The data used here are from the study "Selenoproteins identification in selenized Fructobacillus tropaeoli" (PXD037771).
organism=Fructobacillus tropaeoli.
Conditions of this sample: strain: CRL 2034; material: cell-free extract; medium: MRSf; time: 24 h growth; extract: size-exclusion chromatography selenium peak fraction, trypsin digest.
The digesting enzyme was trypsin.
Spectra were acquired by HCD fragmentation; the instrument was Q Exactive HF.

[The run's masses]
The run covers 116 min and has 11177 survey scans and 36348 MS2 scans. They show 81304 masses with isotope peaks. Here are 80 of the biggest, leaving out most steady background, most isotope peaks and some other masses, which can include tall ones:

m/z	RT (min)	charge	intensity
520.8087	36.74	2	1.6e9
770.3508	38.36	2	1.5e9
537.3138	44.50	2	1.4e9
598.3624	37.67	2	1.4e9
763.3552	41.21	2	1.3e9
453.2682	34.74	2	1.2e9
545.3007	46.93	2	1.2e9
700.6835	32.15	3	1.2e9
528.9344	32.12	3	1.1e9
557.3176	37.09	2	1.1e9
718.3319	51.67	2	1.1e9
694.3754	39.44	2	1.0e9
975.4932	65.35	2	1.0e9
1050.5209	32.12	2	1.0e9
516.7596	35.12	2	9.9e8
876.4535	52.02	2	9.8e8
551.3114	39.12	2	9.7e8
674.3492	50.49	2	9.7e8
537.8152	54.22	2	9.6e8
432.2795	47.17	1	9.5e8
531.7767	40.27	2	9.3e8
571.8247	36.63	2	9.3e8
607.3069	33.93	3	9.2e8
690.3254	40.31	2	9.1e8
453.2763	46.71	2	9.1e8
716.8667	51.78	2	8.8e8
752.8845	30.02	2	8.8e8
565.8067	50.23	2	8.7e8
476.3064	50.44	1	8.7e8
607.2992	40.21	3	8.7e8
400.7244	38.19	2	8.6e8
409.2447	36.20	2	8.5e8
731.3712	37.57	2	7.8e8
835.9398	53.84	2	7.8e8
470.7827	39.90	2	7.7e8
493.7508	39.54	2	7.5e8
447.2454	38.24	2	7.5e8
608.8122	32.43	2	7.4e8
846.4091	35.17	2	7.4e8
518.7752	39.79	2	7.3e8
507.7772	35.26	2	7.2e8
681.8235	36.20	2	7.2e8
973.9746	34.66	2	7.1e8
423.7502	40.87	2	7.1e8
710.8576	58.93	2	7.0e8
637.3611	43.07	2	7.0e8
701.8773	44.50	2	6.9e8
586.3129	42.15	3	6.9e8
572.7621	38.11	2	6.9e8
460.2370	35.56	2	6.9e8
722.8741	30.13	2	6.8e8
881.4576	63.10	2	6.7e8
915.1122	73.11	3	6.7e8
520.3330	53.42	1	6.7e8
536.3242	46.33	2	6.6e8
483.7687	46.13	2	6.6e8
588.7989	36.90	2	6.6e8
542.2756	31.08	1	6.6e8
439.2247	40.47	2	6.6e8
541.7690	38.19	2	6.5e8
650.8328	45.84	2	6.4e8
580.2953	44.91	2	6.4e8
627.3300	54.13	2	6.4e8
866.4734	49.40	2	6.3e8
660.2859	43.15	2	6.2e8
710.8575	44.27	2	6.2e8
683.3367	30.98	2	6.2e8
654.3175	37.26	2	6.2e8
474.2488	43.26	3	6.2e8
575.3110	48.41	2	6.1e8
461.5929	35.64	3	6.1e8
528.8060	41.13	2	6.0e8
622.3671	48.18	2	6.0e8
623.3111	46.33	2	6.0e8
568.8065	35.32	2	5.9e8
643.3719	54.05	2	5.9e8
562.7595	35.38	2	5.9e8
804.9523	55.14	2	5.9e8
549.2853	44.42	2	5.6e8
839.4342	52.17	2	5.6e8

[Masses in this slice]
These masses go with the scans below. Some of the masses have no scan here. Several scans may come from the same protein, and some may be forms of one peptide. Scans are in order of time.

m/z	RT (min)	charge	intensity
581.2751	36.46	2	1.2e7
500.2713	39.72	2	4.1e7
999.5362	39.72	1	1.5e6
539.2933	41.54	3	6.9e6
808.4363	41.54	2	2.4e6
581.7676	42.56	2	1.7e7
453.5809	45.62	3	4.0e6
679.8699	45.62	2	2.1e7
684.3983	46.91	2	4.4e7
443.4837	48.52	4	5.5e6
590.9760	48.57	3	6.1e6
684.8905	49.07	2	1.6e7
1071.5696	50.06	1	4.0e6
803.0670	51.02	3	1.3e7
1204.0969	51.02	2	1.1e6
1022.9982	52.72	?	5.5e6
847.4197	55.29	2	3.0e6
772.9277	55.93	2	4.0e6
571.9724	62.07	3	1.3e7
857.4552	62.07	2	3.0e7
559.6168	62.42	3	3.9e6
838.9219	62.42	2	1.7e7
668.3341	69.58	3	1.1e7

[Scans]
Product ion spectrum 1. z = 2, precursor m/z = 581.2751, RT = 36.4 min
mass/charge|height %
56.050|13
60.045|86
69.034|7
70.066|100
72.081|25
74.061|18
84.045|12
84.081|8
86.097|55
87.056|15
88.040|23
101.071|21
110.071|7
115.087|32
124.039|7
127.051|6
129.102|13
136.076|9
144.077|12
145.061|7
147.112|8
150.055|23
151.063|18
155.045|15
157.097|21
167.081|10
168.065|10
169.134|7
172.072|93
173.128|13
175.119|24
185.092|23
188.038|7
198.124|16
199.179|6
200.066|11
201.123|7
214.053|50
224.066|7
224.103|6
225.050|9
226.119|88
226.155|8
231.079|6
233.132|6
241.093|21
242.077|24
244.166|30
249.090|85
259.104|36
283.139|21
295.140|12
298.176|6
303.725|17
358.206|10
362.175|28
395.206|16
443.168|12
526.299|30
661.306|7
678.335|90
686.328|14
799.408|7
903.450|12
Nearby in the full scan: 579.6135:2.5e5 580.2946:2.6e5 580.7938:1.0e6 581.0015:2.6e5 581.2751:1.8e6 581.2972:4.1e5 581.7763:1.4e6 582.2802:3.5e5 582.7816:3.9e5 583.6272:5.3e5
Peak assignments: [(175.119, "y1"), (395.206, "y3"), (678.335, "y5"), (903.450, "y7"), (172.072, "b2"), (259.104, "b3"), (661.306, "y5-NH3"), (155.045, "b2-NH3"), (241.093, "b3-H2O"), (242.077, "b3-NH3"), (87.056, "a1"), (144.077, "a2"), (60.045, "imm. S"), (70.066, "imm. P"), (84.045, "imm. Q-NH3"), (101.071, "imm. Q"), (136.076, "imm. Y")]
Sequences that fit:
1. NGSPQPWGYR (confident, 99%)
Source protein: acetyl-CoA carboxytransferase (R53137_KAKDMLNK_00833, A0ABN9YUF3)

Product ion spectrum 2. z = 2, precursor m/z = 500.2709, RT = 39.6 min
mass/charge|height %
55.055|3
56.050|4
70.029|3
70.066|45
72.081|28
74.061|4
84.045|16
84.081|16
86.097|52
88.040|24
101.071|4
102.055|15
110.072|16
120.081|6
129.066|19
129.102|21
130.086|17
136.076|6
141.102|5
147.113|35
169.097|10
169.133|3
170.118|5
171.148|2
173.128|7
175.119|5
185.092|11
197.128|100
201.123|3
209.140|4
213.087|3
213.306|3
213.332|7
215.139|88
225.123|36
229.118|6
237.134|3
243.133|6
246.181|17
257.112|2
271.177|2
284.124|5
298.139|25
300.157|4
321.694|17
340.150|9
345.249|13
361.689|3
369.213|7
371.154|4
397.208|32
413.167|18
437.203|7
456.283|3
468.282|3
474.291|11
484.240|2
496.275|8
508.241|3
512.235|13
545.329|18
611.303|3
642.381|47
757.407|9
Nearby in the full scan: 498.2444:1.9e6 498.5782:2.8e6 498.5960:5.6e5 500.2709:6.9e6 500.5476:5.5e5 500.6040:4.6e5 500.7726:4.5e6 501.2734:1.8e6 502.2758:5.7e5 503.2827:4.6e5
Peak assignments: [(147.113, "y1"), (246.181, "y2"), (345.249, "y3"), (474.291, "y4"), (545.329, "y5"), (642.381, "y6"), (321.694, "y6^2"), (757.407, "y7"), (243.133, "b2"), (129.102, "y1-H2O"), (130.086, "y1-NH3"), (456.283, "y4-H2O"), (225.123, "b2-H2O"), (340.150, "b3-H2O"), (437.203, "b4-H2O"), (508.241, "b5-H2O"), (102.055, "a1"), (215.139, "a2"), (141.102, "int PA-CO"), (169.097, "int PA"), (185.092, "int DP-CO"), (201.123, "int ID-CO"), (213.087, "int DP"), (229.118, "int ID"), (284.124, "int DPA"), (298.139, "int PAE"), (300.157, "int AEV"), (397.208, "int IDPA"), (413.167, "int DPAE"), (496.275, "int PAEVV"), (70.066, "imm. P"), (72.081, "imm. V"), (84.045, "imm. E-H2O"), (84.081, "imm. K-NH3"), (86.097, "imm. L/I"), (88.040, "imm. D")]
Sequences that fit:
1. EIDPAEVVK (confident, 99%)
Source protein: acetyl-CoA carboxytransferase (R53137_KAKDMLNK_00833, A0ABN9YUF3)

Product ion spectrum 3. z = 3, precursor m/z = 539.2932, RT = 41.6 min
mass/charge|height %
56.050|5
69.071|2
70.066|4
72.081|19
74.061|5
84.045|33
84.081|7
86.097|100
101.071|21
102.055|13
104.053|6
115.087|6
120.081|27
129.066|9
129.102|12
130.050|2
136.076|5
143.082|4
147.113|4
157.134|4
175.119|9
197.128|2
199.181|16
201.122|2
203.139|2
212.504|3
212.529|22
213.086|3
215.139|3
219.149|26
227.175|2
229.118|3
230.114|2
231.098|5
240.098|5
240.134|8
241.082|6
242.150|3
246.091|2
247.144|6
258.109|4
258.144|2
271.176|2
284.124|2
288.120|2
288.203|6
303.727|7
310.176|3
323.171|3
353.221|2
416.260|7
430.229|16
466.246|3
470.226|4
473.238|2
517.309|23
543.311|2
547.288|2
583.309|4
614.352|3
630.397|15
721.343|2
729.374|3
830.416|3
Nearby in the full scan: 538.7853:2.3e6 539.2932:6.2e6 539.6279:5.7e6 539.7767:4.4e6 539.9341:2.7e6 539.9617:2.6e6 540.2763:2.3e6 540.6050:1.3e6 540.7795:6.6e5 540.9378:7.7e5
Peak assignments: [(175.119, "y1"), (288.203, "y2"), (416.260, "y3"), (517.309, "y4"), (630.397, "y5"), (258.144, "b2"), (729.374, "b6"), (271.176, "y2-NH3"), (240.134, "b2-H2O"), (470.226, "b4-H2O"), (583.309, "b5-H2O"), (102.055, "a1"), (74.061, "imm. T"), (84.045, "imm. E-H2O"), (84.081, "imm. K-NH3"), (86.097, "imm. L/I"), (101.071, "imm. Q")]
Sequences that fit:
1. EKTELQEQLTQLR (confident, 99%)
Source protein: DUF2130 domain-containing protein (FTRO_0020900, A0A3F3HE62)

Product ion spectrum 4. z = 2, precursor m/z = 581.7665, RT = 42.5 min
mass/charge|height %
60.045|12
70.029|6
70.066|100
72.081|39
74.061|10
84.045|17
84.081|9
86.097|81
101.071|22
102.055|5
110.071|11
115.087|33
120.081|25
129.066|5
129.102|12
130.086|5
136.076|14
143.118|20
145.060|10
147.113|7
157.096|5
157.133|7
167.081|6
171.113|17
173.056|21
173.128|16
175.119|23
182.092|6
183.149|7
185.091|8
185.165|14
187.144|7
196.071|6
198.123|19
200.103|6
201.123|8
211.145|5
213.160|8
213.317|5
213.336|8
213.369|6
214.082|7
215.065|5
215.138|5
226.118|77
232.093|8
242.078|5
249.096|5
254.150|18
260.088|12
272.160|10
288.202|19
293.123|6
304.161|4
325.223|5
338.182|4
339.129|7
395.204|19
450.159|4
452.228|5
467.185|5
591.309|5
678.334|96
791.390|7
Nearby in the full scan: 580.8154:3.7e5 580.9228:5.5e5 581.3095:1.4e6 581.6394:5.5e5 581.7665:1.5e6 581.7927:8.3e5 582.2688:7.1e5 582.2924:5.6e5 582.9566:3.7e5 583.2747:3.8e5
Against scan 1, this peptide measures about 0.98 Da heavier. Recurring here: that scan's y1, y3 and y5. Shifted by that mass: scan 1's b2 to 173.056, b3 to 260.088.
Peak assignments: [(175.119, "y1"), (338.182, "y2"), (395.204, "y3"), (678.334, "y5"), (452.228, "y7^2"), (173.056, "b2"), (260.088, "b3"), (242.078, "b3-H2O"), (339.129, "b4-H2O"), (467.185, "b5-H2O"), (145.060, "a2"), (232.093, "a3"), (60.045, "imm. S"), (70.066, "imm. P"), (84.045, "imm. Q-NH3"), (101.071, "imm. Q"), (136.076, "imm. Y")]
Sequences that fit:
1. N(deam)GSPQPWGYR (confident, 98%)
Source protein: acetyl-CoA carboxytransferase (R53137_KAKDMLNK_00833, A0ABN9YUF3)

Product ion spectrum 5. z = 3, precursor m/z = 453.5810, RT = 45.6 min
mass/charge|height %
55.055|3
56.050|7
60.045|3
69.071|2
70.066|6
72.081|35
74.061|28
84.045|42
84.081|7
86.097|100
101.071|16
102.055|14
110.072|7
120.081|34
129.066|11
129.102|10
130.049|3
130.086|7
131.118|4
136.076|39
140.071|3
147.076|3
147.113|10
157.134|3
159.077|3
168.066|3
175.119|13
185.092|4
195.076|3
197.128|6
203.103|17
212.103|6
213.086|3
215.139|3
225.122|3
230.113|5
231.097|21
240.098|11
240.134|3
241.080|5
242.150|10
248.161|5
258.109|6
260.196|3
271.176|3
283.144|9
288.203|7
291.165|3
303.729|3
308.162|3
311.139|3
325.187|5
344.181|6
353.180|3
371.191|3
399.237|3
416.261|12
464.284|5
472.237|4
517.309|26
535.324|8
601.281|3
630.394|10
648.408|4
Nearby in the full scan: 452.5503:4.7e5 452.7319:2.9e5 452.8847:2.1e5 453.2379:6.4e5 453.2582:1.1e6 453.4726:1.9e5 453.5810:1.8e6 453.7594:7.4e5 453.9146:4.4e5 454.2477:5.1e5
Compared with scan 3, this peptide measures about 257.14 Da lighter. Recurring here: scan 3's y1, y2, y3, y4 and y5. Shifted by that mass: that scan's b6 to 472.237 (b4 here).
Peak assignments: [(175.119, "y1"), (288.203, "y2"), (416.261, "y3"), (517.309, "y4"), (630.394, "y5"), (231.097, "b2"), (344.181, "b3"), (472.237, "b4"), (601.281, "b5"), (271.176, "y2-NH3"), (399.237, "y3-NH3"), (213.086, "b2-H2O"), (74.061, "a1"), (203.103, "a2"), (353.180, "int ELQ-H2O"), (371.191, "int ELQ"), (84.045, "imm. E-H2O"), (86.097, "imm. L/I"), (101.071, "imm. Q"), (102.055, "imm. E")]
Sequences that fit:
1. TELQEQLTQLR (confident, 99%)
Source protein: DUF2130 domain-containing protein (FTRO_0020900, A0A3F3HE62)

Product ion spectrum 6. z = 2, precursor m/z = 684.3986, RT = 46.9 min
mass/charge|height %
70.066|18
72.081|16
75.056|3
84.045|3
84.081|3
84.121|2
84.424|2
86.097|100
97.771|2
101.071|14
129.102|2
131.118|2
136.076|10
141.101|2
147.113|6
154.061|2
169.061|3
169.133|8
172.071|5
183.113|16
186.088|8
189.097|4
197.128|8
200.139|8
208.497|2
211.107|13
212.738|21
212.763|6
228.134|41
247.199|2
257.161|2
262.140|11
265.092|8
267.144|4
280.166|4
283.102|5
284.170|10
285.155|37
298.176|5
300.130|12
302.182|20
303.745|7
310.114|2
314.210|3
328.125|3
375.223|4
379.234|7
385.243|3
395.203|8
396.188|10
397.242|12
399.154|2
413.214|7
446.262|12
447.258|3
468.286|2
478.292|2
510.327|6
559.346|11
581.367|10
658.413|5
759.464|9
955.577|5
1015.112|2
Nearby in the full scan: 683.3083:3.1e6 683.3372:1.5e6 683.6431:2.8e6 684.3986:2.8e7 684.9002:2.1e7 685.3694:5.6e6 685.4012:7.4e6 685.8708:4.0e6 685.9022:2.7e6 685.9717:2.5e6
Peak assignments: [(147.113, "y1"), (262.140, "y2"), (375.223, "y3"), (446.262, "y4"), (559.346, "y5"), (658.413, "y6"), (759.464, "y7"), (955.577, "y9"), (478.292, "y9^2"), (228.134, "b2"), (285.155, "b3"), (413.214, "b4"), (129.102, "y1-H2O"), (211.107, "b2-NH3"), (267.144, "b3-H2O"), (395.203, "b4-H2O"), (396.188, "b4-NH3"), (200.139, "a2"), (257.161, "a3"), (169.133, "int PV-CO"), (172.071, "int NG"), (186.088, "int GQ"), (197.128, "int PV"), (280.166, "int PVT-H2O"), (298.176, "int PVT"), (300.130, "int NGQ"), (314.210, "int TVI"), (385.243, "int TVIA"), (397.242, "int PVTV"), (510.327, "int PVTVI"), (581.367, "int PVTVIA"), (70.066, "imm. P"), (72.081, "imm. V"), (84.045, "imm. Q-NH3"), (84.081, "imm. K-NH3"), (86.097, "imm. L/I"), (101.071, "imm. Q")]
Sequences that fit:
1. LNGQPVTVIAIDK (confident, 99%)
Source protein: acetyl-CoA carboxytransferase (R53137_KAKDMLNK_00833, A0ABN9YUF3)

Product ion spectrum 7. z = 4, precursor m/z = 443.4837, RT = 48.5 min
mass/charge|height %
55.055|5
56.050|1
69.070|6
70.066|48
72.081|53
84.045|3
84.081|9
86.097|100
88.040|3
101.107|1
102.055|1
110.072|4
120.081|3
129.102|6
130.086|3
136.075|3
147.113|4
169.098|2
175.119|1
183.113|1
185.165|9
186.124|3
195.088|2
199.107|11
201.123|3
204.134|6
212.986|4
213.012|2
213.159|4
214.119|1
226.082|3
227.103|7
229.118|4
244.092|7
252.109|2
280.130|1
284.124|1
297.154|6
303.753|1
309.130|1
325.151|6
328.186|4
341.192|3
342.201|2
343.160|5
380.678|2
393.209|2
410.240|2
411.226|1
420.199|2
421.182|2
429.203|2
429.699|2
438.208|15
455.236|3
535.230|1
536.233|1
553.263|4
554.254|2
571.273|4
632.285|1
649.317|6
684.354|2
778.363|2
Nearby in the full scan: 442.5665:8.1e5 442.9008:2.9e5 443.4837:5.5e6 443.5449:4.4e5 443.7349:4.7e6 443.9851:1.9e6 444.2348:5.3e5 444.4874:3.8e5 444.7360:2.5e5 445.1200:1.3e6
Peak assignments: [(147.113, "y1"), (204.134, "y2"), (341.192, "y3"), (455.236, "y4"), (649.317, "y6"), (778.363, "y7"), (438.208, "y8^2"), (411.226, "y15^4"), (244.092, "b2"), (343.160, "b3"), (571.273, "b5"), (684.354, "b6"), (129.102, "y1-H2O"), (130.086, "y1-NH3"), (186.124, "y2-H2O"), (632.285, "y6-NH3"), (380.678, "y7-H2O^2"), (429.203, "y8-H2O^2"), (429.699, "y8-NH3^2"), (226.082, "b2-H2O"), (325.151, "b3-H2O"), (553.263, "b5-H2O"), (102.055, "a1"), (185.165, "int VI-CO"), (195.088, "int GH"), (199.107, "int PE-CO"), (201.123, "int ID-CO"), (213.159, "int VI"), (214.119, "int NV"), (227.103, "int PE"), (229.118, "int ID"), (252.109, "int HN"), (284.124, "int PEG"), (309.130, "int GHN"), (328.186, "int VID"), (342.201, "int IDL"), (421.182, "int PEGH"), (70.066, "imm. P"), (72.081, "imm. V"), (84.045, "imm. E-H2O"), (84.081, "imm. K-NH3"), (86.097, "imm. L/I"), (88.040, "imm. D"), (101.107, "imm. K"), (110.072, "imm. H")]
Sequences that fit:
1. ENVIDLVIPEGHNHGK (confident, 99%)
Source protein: acetyl-CoA carboxytransferase (R53137_KAKDMLNK_00833, A0ABN9YUF3)

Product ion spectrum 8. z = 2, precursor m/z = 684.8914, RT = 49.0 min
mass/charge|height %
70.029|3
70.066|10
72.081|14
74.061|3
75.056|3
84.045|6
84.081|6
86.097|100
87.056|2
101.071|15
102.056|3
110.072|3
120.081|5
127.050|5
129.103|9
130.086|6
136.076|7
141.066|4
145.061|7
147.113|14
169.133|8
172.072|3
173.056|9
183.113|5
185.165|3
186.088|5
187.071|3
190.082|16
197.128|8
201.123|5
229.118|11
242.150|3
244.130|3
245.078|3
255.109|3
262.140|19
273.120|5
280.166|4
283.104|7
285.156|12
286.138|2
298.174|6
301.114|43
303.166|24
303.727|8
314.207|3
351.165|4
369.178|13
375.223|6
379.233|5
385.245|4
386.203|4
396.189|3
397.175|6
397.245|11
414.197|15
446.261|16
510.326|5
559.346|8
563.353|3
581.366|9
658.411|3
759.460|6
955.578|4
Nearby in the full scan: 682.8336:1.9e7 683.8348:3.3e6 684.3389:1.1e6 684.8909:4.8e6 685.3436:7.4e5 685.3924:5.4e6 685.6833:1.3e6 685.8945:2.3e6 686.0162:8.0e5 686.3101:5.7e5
Against scan 6, the neutral mass is about 0.99 Da heavier. The peaks in common include that scan's y1, y2, y3, y4, y5, y6, y7 and y9. Shifted by that mass: that scan's b2 to 229.118, b3 to 286.138, b4 to 414.197.
Peak assignments: [(147.113, "y1"), (262.140, "y2"), (375.223, "y3"), (446.261, "y4"), (559.346, "y5"), (658.411, "y6"), (759.460, "y7"), (955.578, "y9"), (229.118, "b2"), (286.138, "b3"), (414.197, "b4"), (129.103, "y1-H2O"), (130.086, "y1-NH3"), (244.130, "y2-H2O"), (396.189, "b4-H2O"), (397.175, "b4-NH3"), (201.123, "a2"), (386.203, "a4"), (145.061, "int N(deam)G-CO"), (169.133, "int PV-CO"), (173.056, "int N(deam)G"), (186.088, "int GQ"), (197.128, "int PV"), (280.166, "int PVT-H2O"), (298.174, "int PVT"), (301.114, "int N(deam)GQ"), (314.207, "int TVI"), (385.245, "int TVIA"), (397.245, "int PVTV"), (510.326, "int PVTVI"), (581.366, "int PVTVIA"), (70.066, "imm. P"), (72.081, "imm. V"), (74.061, "imm. T"), (84.045, "imm. Q-NH3"), (84.081, "imm. K-NH3"), (86.097, "imm. L/I"), (101.071, "imm. Q")]
Sequences that fit:
1. LN(deam)GQPVTVIAIDK (confident, 99%)
Source protein: acetyl-CoA carboxytransferase (R53137_KAKDMLNK_00833, A0ABN9YUF3)

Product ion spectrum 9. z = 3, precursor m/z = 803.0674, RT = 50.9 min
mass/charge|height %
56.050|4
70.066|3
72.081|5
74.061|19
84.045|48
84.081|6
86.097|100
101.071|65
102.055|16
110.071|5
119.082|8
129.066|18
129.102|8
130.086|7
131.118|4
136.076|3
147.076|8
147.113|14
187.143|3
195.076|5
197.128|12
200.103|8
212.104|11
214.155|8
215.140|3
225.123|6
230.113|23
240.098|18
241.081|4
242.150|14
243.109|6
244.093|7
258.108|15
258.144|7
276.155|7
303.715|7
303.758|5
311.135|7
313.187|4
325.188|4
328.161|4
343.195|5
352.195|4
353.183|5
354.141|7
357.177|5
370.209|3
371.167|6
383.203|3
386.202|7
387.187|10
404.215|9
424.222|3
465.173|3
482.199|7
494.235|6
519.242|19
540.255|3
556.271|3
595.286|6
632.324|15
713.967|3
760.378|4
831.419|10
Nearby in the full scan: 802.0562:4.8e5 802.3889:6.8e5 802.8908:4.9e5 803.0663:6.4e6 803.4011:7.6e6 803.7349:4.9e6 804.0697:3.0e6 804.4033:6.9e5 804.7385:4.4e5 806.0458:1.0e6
Peak assignments: [(147.113, "y1"), (74.061, "y1^2"), (276.155, "y2"), (404.215, "y3"), (519.242, "y4"), (632.324, "y5"), (760.378, "y6"), (831.419, "y7"), (258.108, "b2"), (129.102, "y1-H2O"), (130.086, "y1-NH3"), (258.144, "y2-H2O"), (386.202, "y3-H2O"), (387.187, "y3-NH3"), (240.098, "b2-H2O"), (241.081, "b2-NH3"), (354.141, "b3-H2O"), (482.199, "b4-H2O"), (595.286, "b5-H2O"), (102.055, "a1"), (230.113, "a2"), (187.143, "int LT-CO"), (197.128, "int LT-H2O"), (200.103, "int QA"), (214.155, "int QL-CO"), (215.140, "int LT"), (242.150, "int QL"), (243.109, "int QN"), (244.093, "int DQ"), (313.187, "int LQA"), (325.188, "int QLT-H2O"), (328.161, "int QAQ"), (343.195, "int QLT"), (357.177, "int DQL"), (370.209, "int QLQ"), (371.167, "int QNQ"), (494.235, "int QLHD"), (84.045, "imm. E-H2O"), (84.081, "imm. K-NH3"), (86.097, "imm. L/I"), (101.071, "imm. Q"), (110.071, "imm. H")]
Sequences that fit:
1. EQNQLHDQLTQLQAQLDQEK (probable, 90%)
Source protein: DUF2130 domain-containing protein (FTRO_0020900, A0A3F3HE62)

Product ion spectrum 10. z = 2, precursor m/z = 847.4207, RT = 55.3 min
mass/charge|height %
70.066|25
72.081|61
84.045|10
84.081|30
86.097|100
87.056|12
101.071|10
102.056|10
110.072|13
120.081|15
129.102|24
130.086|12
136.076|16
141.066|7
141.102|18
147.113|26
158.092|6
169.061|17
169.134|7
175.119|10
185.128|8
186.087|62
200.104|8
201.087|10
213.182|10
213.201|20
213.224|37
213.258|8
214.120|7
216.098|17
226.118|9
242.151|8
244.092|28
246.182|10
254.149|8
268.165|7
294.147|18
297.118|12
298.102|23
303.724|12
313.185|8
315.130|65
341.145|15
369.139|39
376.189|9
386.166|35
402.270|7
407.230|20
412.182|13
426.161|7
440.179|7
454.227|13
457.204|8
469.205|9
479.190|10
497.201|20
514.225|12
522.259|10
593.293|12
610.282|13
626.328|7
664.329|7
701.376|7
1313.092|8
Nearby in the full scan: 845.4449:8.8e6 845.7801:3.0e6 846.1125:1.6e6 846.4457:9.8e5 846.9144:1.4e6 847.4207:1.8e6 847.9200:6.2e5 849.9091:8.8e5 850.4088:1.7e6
Peak assignments: [(147.113, "y1"), (294.147, "y2"), (407.230, "y3"), (522.259, "y4"), (593.293, "y5"), (664.329, "y6"), (186.087, "b2"), (315.130, "b3"), (386.166, "b4"), (457.204, "b5"), (514.225, "b6"), (129.102, "y1-H2O"), (130.086, "y1-NH3"), (169.061, "b2-NH3"), (297.118, "b3-H2O"), (298.102, "b3-NH3"), (369.139, "b4-NH3"), (440.179, "b5-NH3"), (497.201, "b6-NH3"), (610.282, "b7-NH3"), (158.092, "a2"), (200.104, "int AAG"), (201.087, "int EA"), (216.098, "int NE-CO"), (242.151, "int AGI"), (244.092, "int NE"), (313.185, "int AAGI"), (84.045, "imm. E-H2O"), (84.081, "imm. K-NH3"), (86.097, "imm. L/I"), (87.056, "imm. N"), (102.056, "imm. E")]
Sequences that fit:
1. ANEAAGIMGLTAADLM(ox)K as its M+1 isotope (confident, 98%)
Source protein: acetyl-CoA carboxytransferase (R53137_KAKDMLNK_00833, A0ABN9YUF3)

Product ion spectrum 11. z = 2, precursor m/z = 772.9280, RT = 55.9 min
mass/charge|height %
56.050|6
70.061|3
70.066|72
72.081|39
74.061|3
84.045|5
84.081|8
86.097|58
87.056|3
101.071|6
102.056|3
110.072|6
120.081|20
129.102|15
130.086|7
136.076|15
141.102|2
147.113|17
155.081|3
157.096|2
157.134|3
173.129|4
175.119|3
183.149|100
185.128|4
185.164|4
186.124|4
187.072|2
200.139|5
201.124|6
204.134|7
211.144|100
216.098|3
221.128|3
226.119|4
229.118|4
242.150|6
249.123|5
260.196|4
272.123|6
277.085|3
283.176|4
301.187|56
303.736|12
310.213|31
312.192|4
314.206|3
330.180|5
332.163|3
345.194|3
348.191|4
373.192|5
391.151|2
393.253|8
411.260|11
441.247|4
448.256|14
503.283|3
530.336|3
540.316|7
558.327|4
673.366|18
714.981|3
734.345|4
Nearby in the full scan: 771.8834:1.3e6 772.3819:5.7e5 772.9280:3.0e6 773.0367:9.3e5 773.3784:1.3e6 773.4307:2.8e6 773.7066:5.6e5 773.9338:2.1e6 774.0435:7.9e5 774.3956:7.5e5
Peak assignments: [(147.113, "y1"), (204.134, "y2"), (301.187, "y3"), (448.256, "y4"), (673.366, "y7"), (211.144, "b2"), (310.213, "b3"), (411.260, "b4"), (558.327, "b5"), (129.102, "y1-H2O"), (130.086, "y1-NH3"), (186.124, "y2-H2O"), (283.176, "y3-H2O"), (393.253, "b4-H2O"), (540.316, "b5-H2O"), (183.149, "a2"), (530.336, "a5"), (155.081, "int PG"), (173.129, "int VT-CO"), (201.124, "int VT"), (216.098, "int NT"), (221.128, "int TF-CO"), (226.119, "int PGA"), (249.123, "int TF"), (314.206, "int IVT"), (330.180, "int VTF-H2O"), (348.191, "int VTF"), (70.066, "imm. P"), (72.081, "imm. V"), (74.061, "imm. T"), (84.081, "imm. K-NH3"), (86.097, "imm. L/I"), (87.056, "imm. N"), (120.081, "imm. F")]
Sequences that fit:
1. PIVTFVNTPGAFPGK (confident, 99%)
Source protein: acetyl-CoA carboxytransferase (R53137_KAKDMLNK_00833, A0ABN9YUF3)

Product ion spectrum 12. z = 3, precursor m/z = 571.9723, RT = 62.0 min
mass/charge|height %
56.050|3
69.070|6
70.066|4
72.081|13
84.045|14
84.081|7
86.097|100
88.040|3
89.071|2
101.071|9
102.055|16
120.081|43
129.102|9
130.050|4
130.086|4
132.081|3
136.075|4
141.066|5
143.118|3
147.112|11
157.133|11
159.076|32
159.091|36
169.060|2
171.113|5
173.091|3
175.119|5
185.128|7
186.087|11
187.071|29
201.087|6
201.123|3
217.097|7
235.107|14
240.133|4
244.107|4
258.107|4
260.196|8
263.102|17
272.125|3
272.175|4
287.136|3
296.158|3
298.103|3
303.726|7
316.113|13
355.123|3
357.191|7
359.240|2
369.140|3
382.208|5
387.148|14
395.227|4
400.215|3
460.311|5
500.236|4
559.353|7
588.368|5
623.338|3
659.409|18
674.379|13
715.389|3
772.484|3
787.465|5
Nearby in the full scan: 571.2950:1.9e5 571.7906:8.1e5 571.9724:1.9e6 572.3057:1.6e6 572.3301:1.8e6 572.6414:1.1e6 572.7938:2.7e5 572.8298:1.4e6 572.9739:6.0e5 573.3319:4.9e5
Peak assignments: [(147.112, "y1"), (260.196, "y2"), (460.311, "y4"), (588.368, "y5"), (659.409, "y6"), (772.484, "y7"), (187.071, "b2"), (316.113, "b3"), (387.148, "b4"), (500.236, "b5"), (129.102, "y1-H2O"), (130.086, "y1-NH3"), (169.060, "b2-H2O"), (298.103, "b3-H2O"), (369.140, "b4-H2O"), (88.040, "a1"), (159.076, "a2"), (157.133, "int AL-CO"), (173.091, "int AE-CO"), (185.128, "int AL"), (186.087, "int GQ"), (201.087, "int AE"), (201.123, "int SI"), (258.107, "int GEA"), (272.125, "int AEA"), (287.136, "int AQS"), (400.215, "int IAQS"), (84.045, "imm. E-H2O"), (84.081, "imm. K-NH3"), (86.097, "imm. L/I"), (101.071, "imm. Q"), (102.055, "imm. E")]
Sequences that fit:
1. DAEALGQGEAIAQSILK (confident, 99%)
Source protein: acetyl-CoA carboxytransferase (R53137_KAKDMLNK_00833, A0ABN9YUF3)
Probably mixed in: IGWLDTVALR (2+, m/z 572.33): b2 171.113, y1 175.119, b3 357.191, y3 359.240, y5 559.353, y6 674.379, y7 787.465

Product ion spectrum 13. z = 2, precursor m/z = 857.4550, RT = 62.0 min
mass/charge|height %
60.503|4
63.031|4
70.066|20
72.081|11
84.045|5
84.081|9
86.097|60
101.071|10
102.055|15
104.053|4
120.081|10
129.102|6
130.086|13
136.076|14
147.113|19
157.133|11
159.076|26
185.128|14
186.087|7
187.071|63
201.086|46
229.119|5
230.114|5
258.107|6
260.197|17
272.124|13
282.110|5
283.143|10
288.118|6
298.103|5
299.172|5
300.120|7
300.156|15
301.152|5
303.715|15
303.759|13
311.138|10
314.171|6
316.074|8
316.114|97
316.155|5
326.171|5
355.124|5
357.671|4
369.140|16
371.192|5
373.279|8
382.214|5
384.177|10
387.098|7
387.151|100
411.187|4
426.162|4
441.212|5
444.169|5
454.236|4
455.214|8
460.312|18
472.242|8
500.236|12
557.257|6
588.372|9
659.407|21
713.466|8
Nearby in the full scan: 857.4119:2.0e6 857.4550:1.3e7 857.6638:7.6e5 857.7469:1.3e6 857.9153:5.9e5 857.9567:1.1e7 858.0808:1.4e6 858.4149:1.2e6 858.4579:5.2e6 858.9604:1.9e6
The same neutral mass as scan 12, at another charge and at about the same time. The peaks in common include that scan's b3, b4, b5, y1, y2, y4, y5 and y6.
Peak assignments: [(147.113, "y1"), (260.197, "y2"), (373.279, "y3"), (460.312, "y4"), (588.372, "y5"), (659.407, "y6"), (187.071, "b2"), (316.114, "b3"), (387.151, "b4"), (500.236, "b5"), (557.257, "b6"), (129.102, "y1-H2O"), (130.086, "y1-NH3"), (298.103, "b3-H2O"), (369.140, "b4-H2O"), (159.076, "a2"), (288.118, "a3"), (472.242, "a5"), (157.133, "int AL-CO"), (185.128, "int AL"), (186.087, "int GQ"), (201.086, "int AE"), (258.107, "int GEA"), (272.124, "int AEA"), (299.172, "int LGQ"), (314.171, "int EAL"), (371.192, "int EALG"), (84.045, "imm. E-H2O"), (84.081, "imm. K-NH3"), (86.097, "imm. L/I"), (101.071, "imm. Q"), (102.055, "imm. E")]
Sequences that fit:
1. DAEALGQGEAIAQSILK (confident, 99%)
Source protein: acetyl-CoA carboxytransferase (R53137_KAKDMLNK_00833, A0ABN9YUF3)

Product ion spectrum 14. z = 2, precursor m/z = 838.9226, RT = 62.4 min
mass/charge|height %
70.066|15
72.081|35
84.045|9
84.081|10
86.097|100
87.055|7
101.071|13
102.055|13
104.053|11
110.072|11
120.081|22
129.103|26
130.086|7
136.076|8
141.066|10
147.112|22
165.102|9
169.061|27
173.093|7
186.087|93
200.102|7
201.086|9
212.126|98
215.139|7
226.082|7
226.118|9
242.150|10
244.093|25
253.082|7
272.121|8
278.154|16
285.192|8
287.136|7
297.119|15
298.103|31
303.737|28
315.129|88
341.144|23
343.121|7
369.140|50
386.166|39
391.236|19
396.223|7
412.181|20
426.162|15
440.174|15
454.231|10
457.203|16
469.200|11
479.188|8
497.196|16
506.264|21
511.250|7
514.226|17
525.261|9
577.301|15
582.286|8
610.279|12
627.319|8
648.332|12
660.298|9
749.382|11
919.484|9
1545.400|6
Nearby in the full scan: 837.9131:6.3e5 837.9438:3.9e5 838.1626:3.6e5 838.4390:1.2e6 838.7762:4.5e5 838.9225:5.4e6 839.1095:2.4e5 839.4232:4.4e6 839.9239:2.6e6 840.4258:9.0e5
Peak assignments: [(147.112, "y1"), (278.154, "y2"), (391.236, "y3"), (506.264, "y4"), (577.301, "y5"), (648.332, "y6"), (749.382, "y7"), (919.484, "y9"), (186.087, "b2"), (315.129, "b3"), (386.166, "b4"), (457.203, "b5"), (514.226, "b6"), (129.103, "y1-H2O"), (130.086, "y1-NH3"), (169.061, "b2-NH3"), (297.119, "b3-H2O"), (298.103, "b3-NH3"), (369.140, "b4-NH3"), (440.174, "b5-NH3"), (497.196, "b6-NH3"), (610.279, "b7-NH3"), (287.136, "a3"), (173.093, "int TA"), (200.102, "int AAG"), (201.086, "int EA"), (215.139, "int LT"), (226.082, "int NE-H2O"), (242.150, "int AGI"), (244.093, "int NE"), (272.121, "int EAA"), (84.045, "imm. E-H2O"), (84.081, "imm. K-NH3"), (86.097, "imm. L/I"), (87.055, "imm. N"), (102.055, "imm. E"), (104.053, "imm. M")]
Sequences that fit:
1. ANEAAGIMGLTAADLMK (confident, 98%)
Source protein: acetyl-CoA carboxytransferase (R53137_KAKDMLNK_00833, A0ABN9YUF3)

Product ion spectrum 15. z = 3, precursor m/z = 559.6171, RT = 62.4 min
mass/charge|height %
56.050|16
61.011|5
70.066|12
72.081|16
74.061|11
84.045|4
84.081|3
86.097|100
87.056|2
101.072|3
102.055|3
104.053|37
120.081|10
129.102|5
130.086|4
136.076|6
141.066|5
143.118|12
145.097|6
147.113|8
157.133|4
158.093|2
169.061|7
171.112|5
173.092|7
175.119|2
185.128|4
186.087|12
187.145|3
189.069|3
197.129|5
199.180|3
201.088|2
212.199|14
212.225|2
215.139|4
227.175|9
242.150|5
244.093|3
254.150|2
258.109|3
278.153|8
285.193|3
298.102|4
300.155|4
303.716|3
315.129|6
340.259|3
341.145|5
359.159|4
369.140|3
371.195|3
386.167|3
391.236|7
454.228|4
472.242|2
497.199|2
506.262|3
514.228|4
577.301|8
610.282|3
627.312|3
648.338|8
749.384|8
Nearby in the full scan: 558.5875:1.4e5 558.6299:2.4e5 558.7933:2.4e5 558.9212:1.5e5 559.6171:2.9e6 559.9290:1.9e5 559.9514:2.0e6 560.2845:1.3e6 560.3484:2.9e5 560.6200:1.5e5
The same neutral mass as scan 14, at another charge and at about the same time. Shared peaks include that scan's b6, y1, y2, y3, y4, y5, y6 and y7.
Peak assignments: [(147.113, "y1"), (74.061, "y1^2"), (278.153, "y2"), (391.236, "y3"), (506.262, "y4"), (577.301, "y5"), (648.338, "y6"), (749.384, "y7"), (186.087, "b2"), (315.129, "b3"), (386.167, "b4"), (514.228, "b6"), (627.312, "b7"), (129.102, "y1-H2O"), (130.086, "y1-NH3"), (169.061, "b2-NH3"), (298.102, "b3-NH3"), (369.140, "b4-NH3"), (497.199, "b6-NH3"), (610.282, "b7-NH3"), (158.093, "a2"), (143.118, "int GI-CO"), (145.097, "int TA-CO"), (171.112, "int GI"), (173.092, "int TA"), (187.145, "int LT-CO"), (189.069, "int MG"), (197.129, "int LT-H2O"), (201.088, "int EA"), (215.139, "int LT"), (242.150, "int AGI"), (244.093, "int NE"), (258.109, "int AAD"), (300.155, "int ADL"), (359.159, "int TAAD"), (371.195, "int AADL"), (84.045, "imm. E-H2O"), (84.081, "imm. K-NH3"), (86.097, "imm. L/I"), (87.056, "imm. N"), (102.055, "imm. E"), (104.053, "imm. M")]
Sequences that fit:
1. ANEAAGIMGLTAADLMK (confident, 99%)
Source protein: acetyl-CoA carboxytransferase (R53137_KAKDMLNK_00833, A0ABN9YUF3)

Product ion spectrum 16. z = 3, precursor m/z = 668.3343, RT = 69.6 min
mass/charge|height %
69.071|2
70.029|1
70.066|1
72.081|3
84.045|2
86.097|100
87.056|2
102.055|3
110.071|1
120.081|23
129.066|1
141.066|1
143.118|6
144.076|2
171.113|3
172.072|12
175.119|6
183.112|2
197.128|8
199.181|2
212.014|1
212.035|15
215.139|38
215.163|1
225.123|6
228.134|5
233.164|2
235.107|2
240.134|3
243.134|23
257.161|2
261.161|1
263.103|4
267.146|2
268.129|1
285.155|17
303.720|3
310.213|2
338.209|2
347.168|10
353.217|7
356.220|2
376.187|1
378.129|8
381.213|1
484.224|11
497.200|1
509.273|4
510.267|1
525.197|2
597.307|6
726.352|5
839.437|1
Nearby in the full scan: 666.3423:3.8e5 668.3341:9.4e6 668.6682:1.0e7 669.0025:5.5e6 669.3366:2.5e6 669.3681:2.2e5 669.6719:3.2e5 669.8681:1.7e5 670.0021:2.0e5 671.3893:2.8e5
Peak assignments: [(175.119, "y1"), (347.168, "y3"), (484.224, "y4"), (597.307, "y5"), (726.352, "y6"), (839.437, "y7"), (243.134, "b2"), (356.220, "b3"), (225.123, "b2-H2O"), (338.209, "b3-H2O"), (509.273, "b5-H2O"), (102.055, "a1"), (215.139, "a2"), (143.118, "int GI-CO"), (144.076, "int NG-CO"), (171.113, "int GI"), (172.072, "int NG"), (228.134, "int IN"), (233.164, "int IF-CO"), (235.107, "int FD-CO"), (261.161, "int IF"), (263.103, "int FD"), (285.155, "int ING"), (376.187, "int IFD"), (378.129, "int FDD"), (525.197, "int FDDF"), (84.045, "imm. E-H2O"), (86.097, "imm. L/I"), (87.056, "imm. N"), (110.071, "imm. H"), (120.081, "imm. F")]
Sequences that fit:
1. ELINGIFDDFIELHGDR (confident, 99%)
Source protein: acetyl-CoA carboxytransferase (R53137_KAKDMLNK_00833, A0ABN9YUF3)

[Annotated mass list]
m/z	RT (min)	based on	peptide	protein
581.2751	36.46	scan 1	NGSPQPWGYR	acetyl-CoA carboxytransferase (A0ABN9YUF3)
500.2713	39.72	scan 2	EIDPAEVVK	acetyl-CoA carboxytransferase (A0ABN9YUF3)
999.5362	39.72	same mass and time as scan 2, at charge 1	EIDPAEVVK	acetyl-CoA carboxytransferase (A0ABN9YUF3)
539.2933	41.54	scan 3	EKTELQEQLTQLR	DUF2130 domain-containing protein (A0A3F3HE62)
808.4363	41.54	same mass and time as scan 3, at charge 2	EKTELQEQLTQLR	DUF2130 domain-containing protein (A0A3F3HE62)
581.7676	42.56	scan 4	N(deam)GSPQPWGYR	acetyl-CoA carboxytransferase (A0ABN9YUF3)
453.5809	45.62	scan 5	TELQEQLTQLR	DUF2130 domain-containing protein (A0A3F3HE62)
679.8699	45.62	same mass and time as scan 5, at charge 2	TELQEQLTQLR	DUF2130 domain-containing protein (A0A3F3HE62)
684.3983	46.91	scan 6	LNGQPVTVIAIDK	acetyl-CoA carboxytransferase (A0ABN9YUF3)
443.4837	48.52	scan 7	ENVIDLVIPEGHNHGK	acetyl-CoA carboxytransferase (A0ABN9YUF3)
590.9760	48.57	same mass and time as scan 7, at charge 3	ENVIDLVIPEGHNHGK	acetyl-CoA carboxytransferase (A0ABN9YUF3)
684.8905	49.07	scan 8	LN(deam)GQPVTVIAIDK	acetyl-CoA carboxytransferase (A0ABN9YUF3)
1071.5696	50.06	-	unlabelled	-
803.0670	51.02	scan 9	EQNQLHDQLTQLQAQLDQEK	DUF2130 domain-containing protein (A0A3F3HE62)
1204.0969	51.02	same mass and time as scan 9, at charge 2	EQNQLHDQLTQLQAQLDQEK	DUF2130 domain-containing protein (A0A3F3HE62)
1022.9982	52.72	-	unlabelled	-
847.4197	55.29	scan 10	ANEAAGIMGLTAADLM(ox)K as its M+1 isotope	acetyl-CoA carboxytransferase (A0ABN9YUF3)
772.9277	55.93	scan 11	PIVTFVNTPGAFPGK	acetyl-CoA carboxytransferase (A0ABN9YUF3)
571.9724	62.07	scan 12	DAEALGQGEAIAQSILK	acetyl-CoA carboxytransferase (A0ABN9YUF3)
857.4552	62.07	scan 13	DAEALGQGEAIAQSILK	acetyl-CoA carboxytransferase (A0ABN9YUF3)
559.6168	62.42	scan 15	ANEAAGIMGLTAADLMK	acetyl-CoA carboxytransferase (A0ABN9YUF3)
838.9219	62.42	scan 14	ANEAAGIMGLTAADLMK	acetyl-CoA carboxytransferase (A0ABN9YUF3)
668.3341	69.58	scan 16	ELINGIFDDFIELHGDR	acetyl-CoA carboxytransferase (A0ABN9YUF3)

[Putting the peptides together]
- Scans 1, 2, 4, 6, 7, 8, 10, 11, 12, 13, 14, 15 and 16: 8 peptides of acetyl-CoA carboxytransferase (R53137_KAKDMLNK_00833, A0ABN9YUF3). These scans cover residues 12-20, 31-47, 62-74, 86-95, 110-141 and 198-230 of its 265 residues.
- Scans 3, 5 and 9: 3 peptides of DUF2130 domain-containing protein (FTRO_0020900, A0A3F3HE62). These scans cover residues 95-114 and 175-187 of its 533 residues.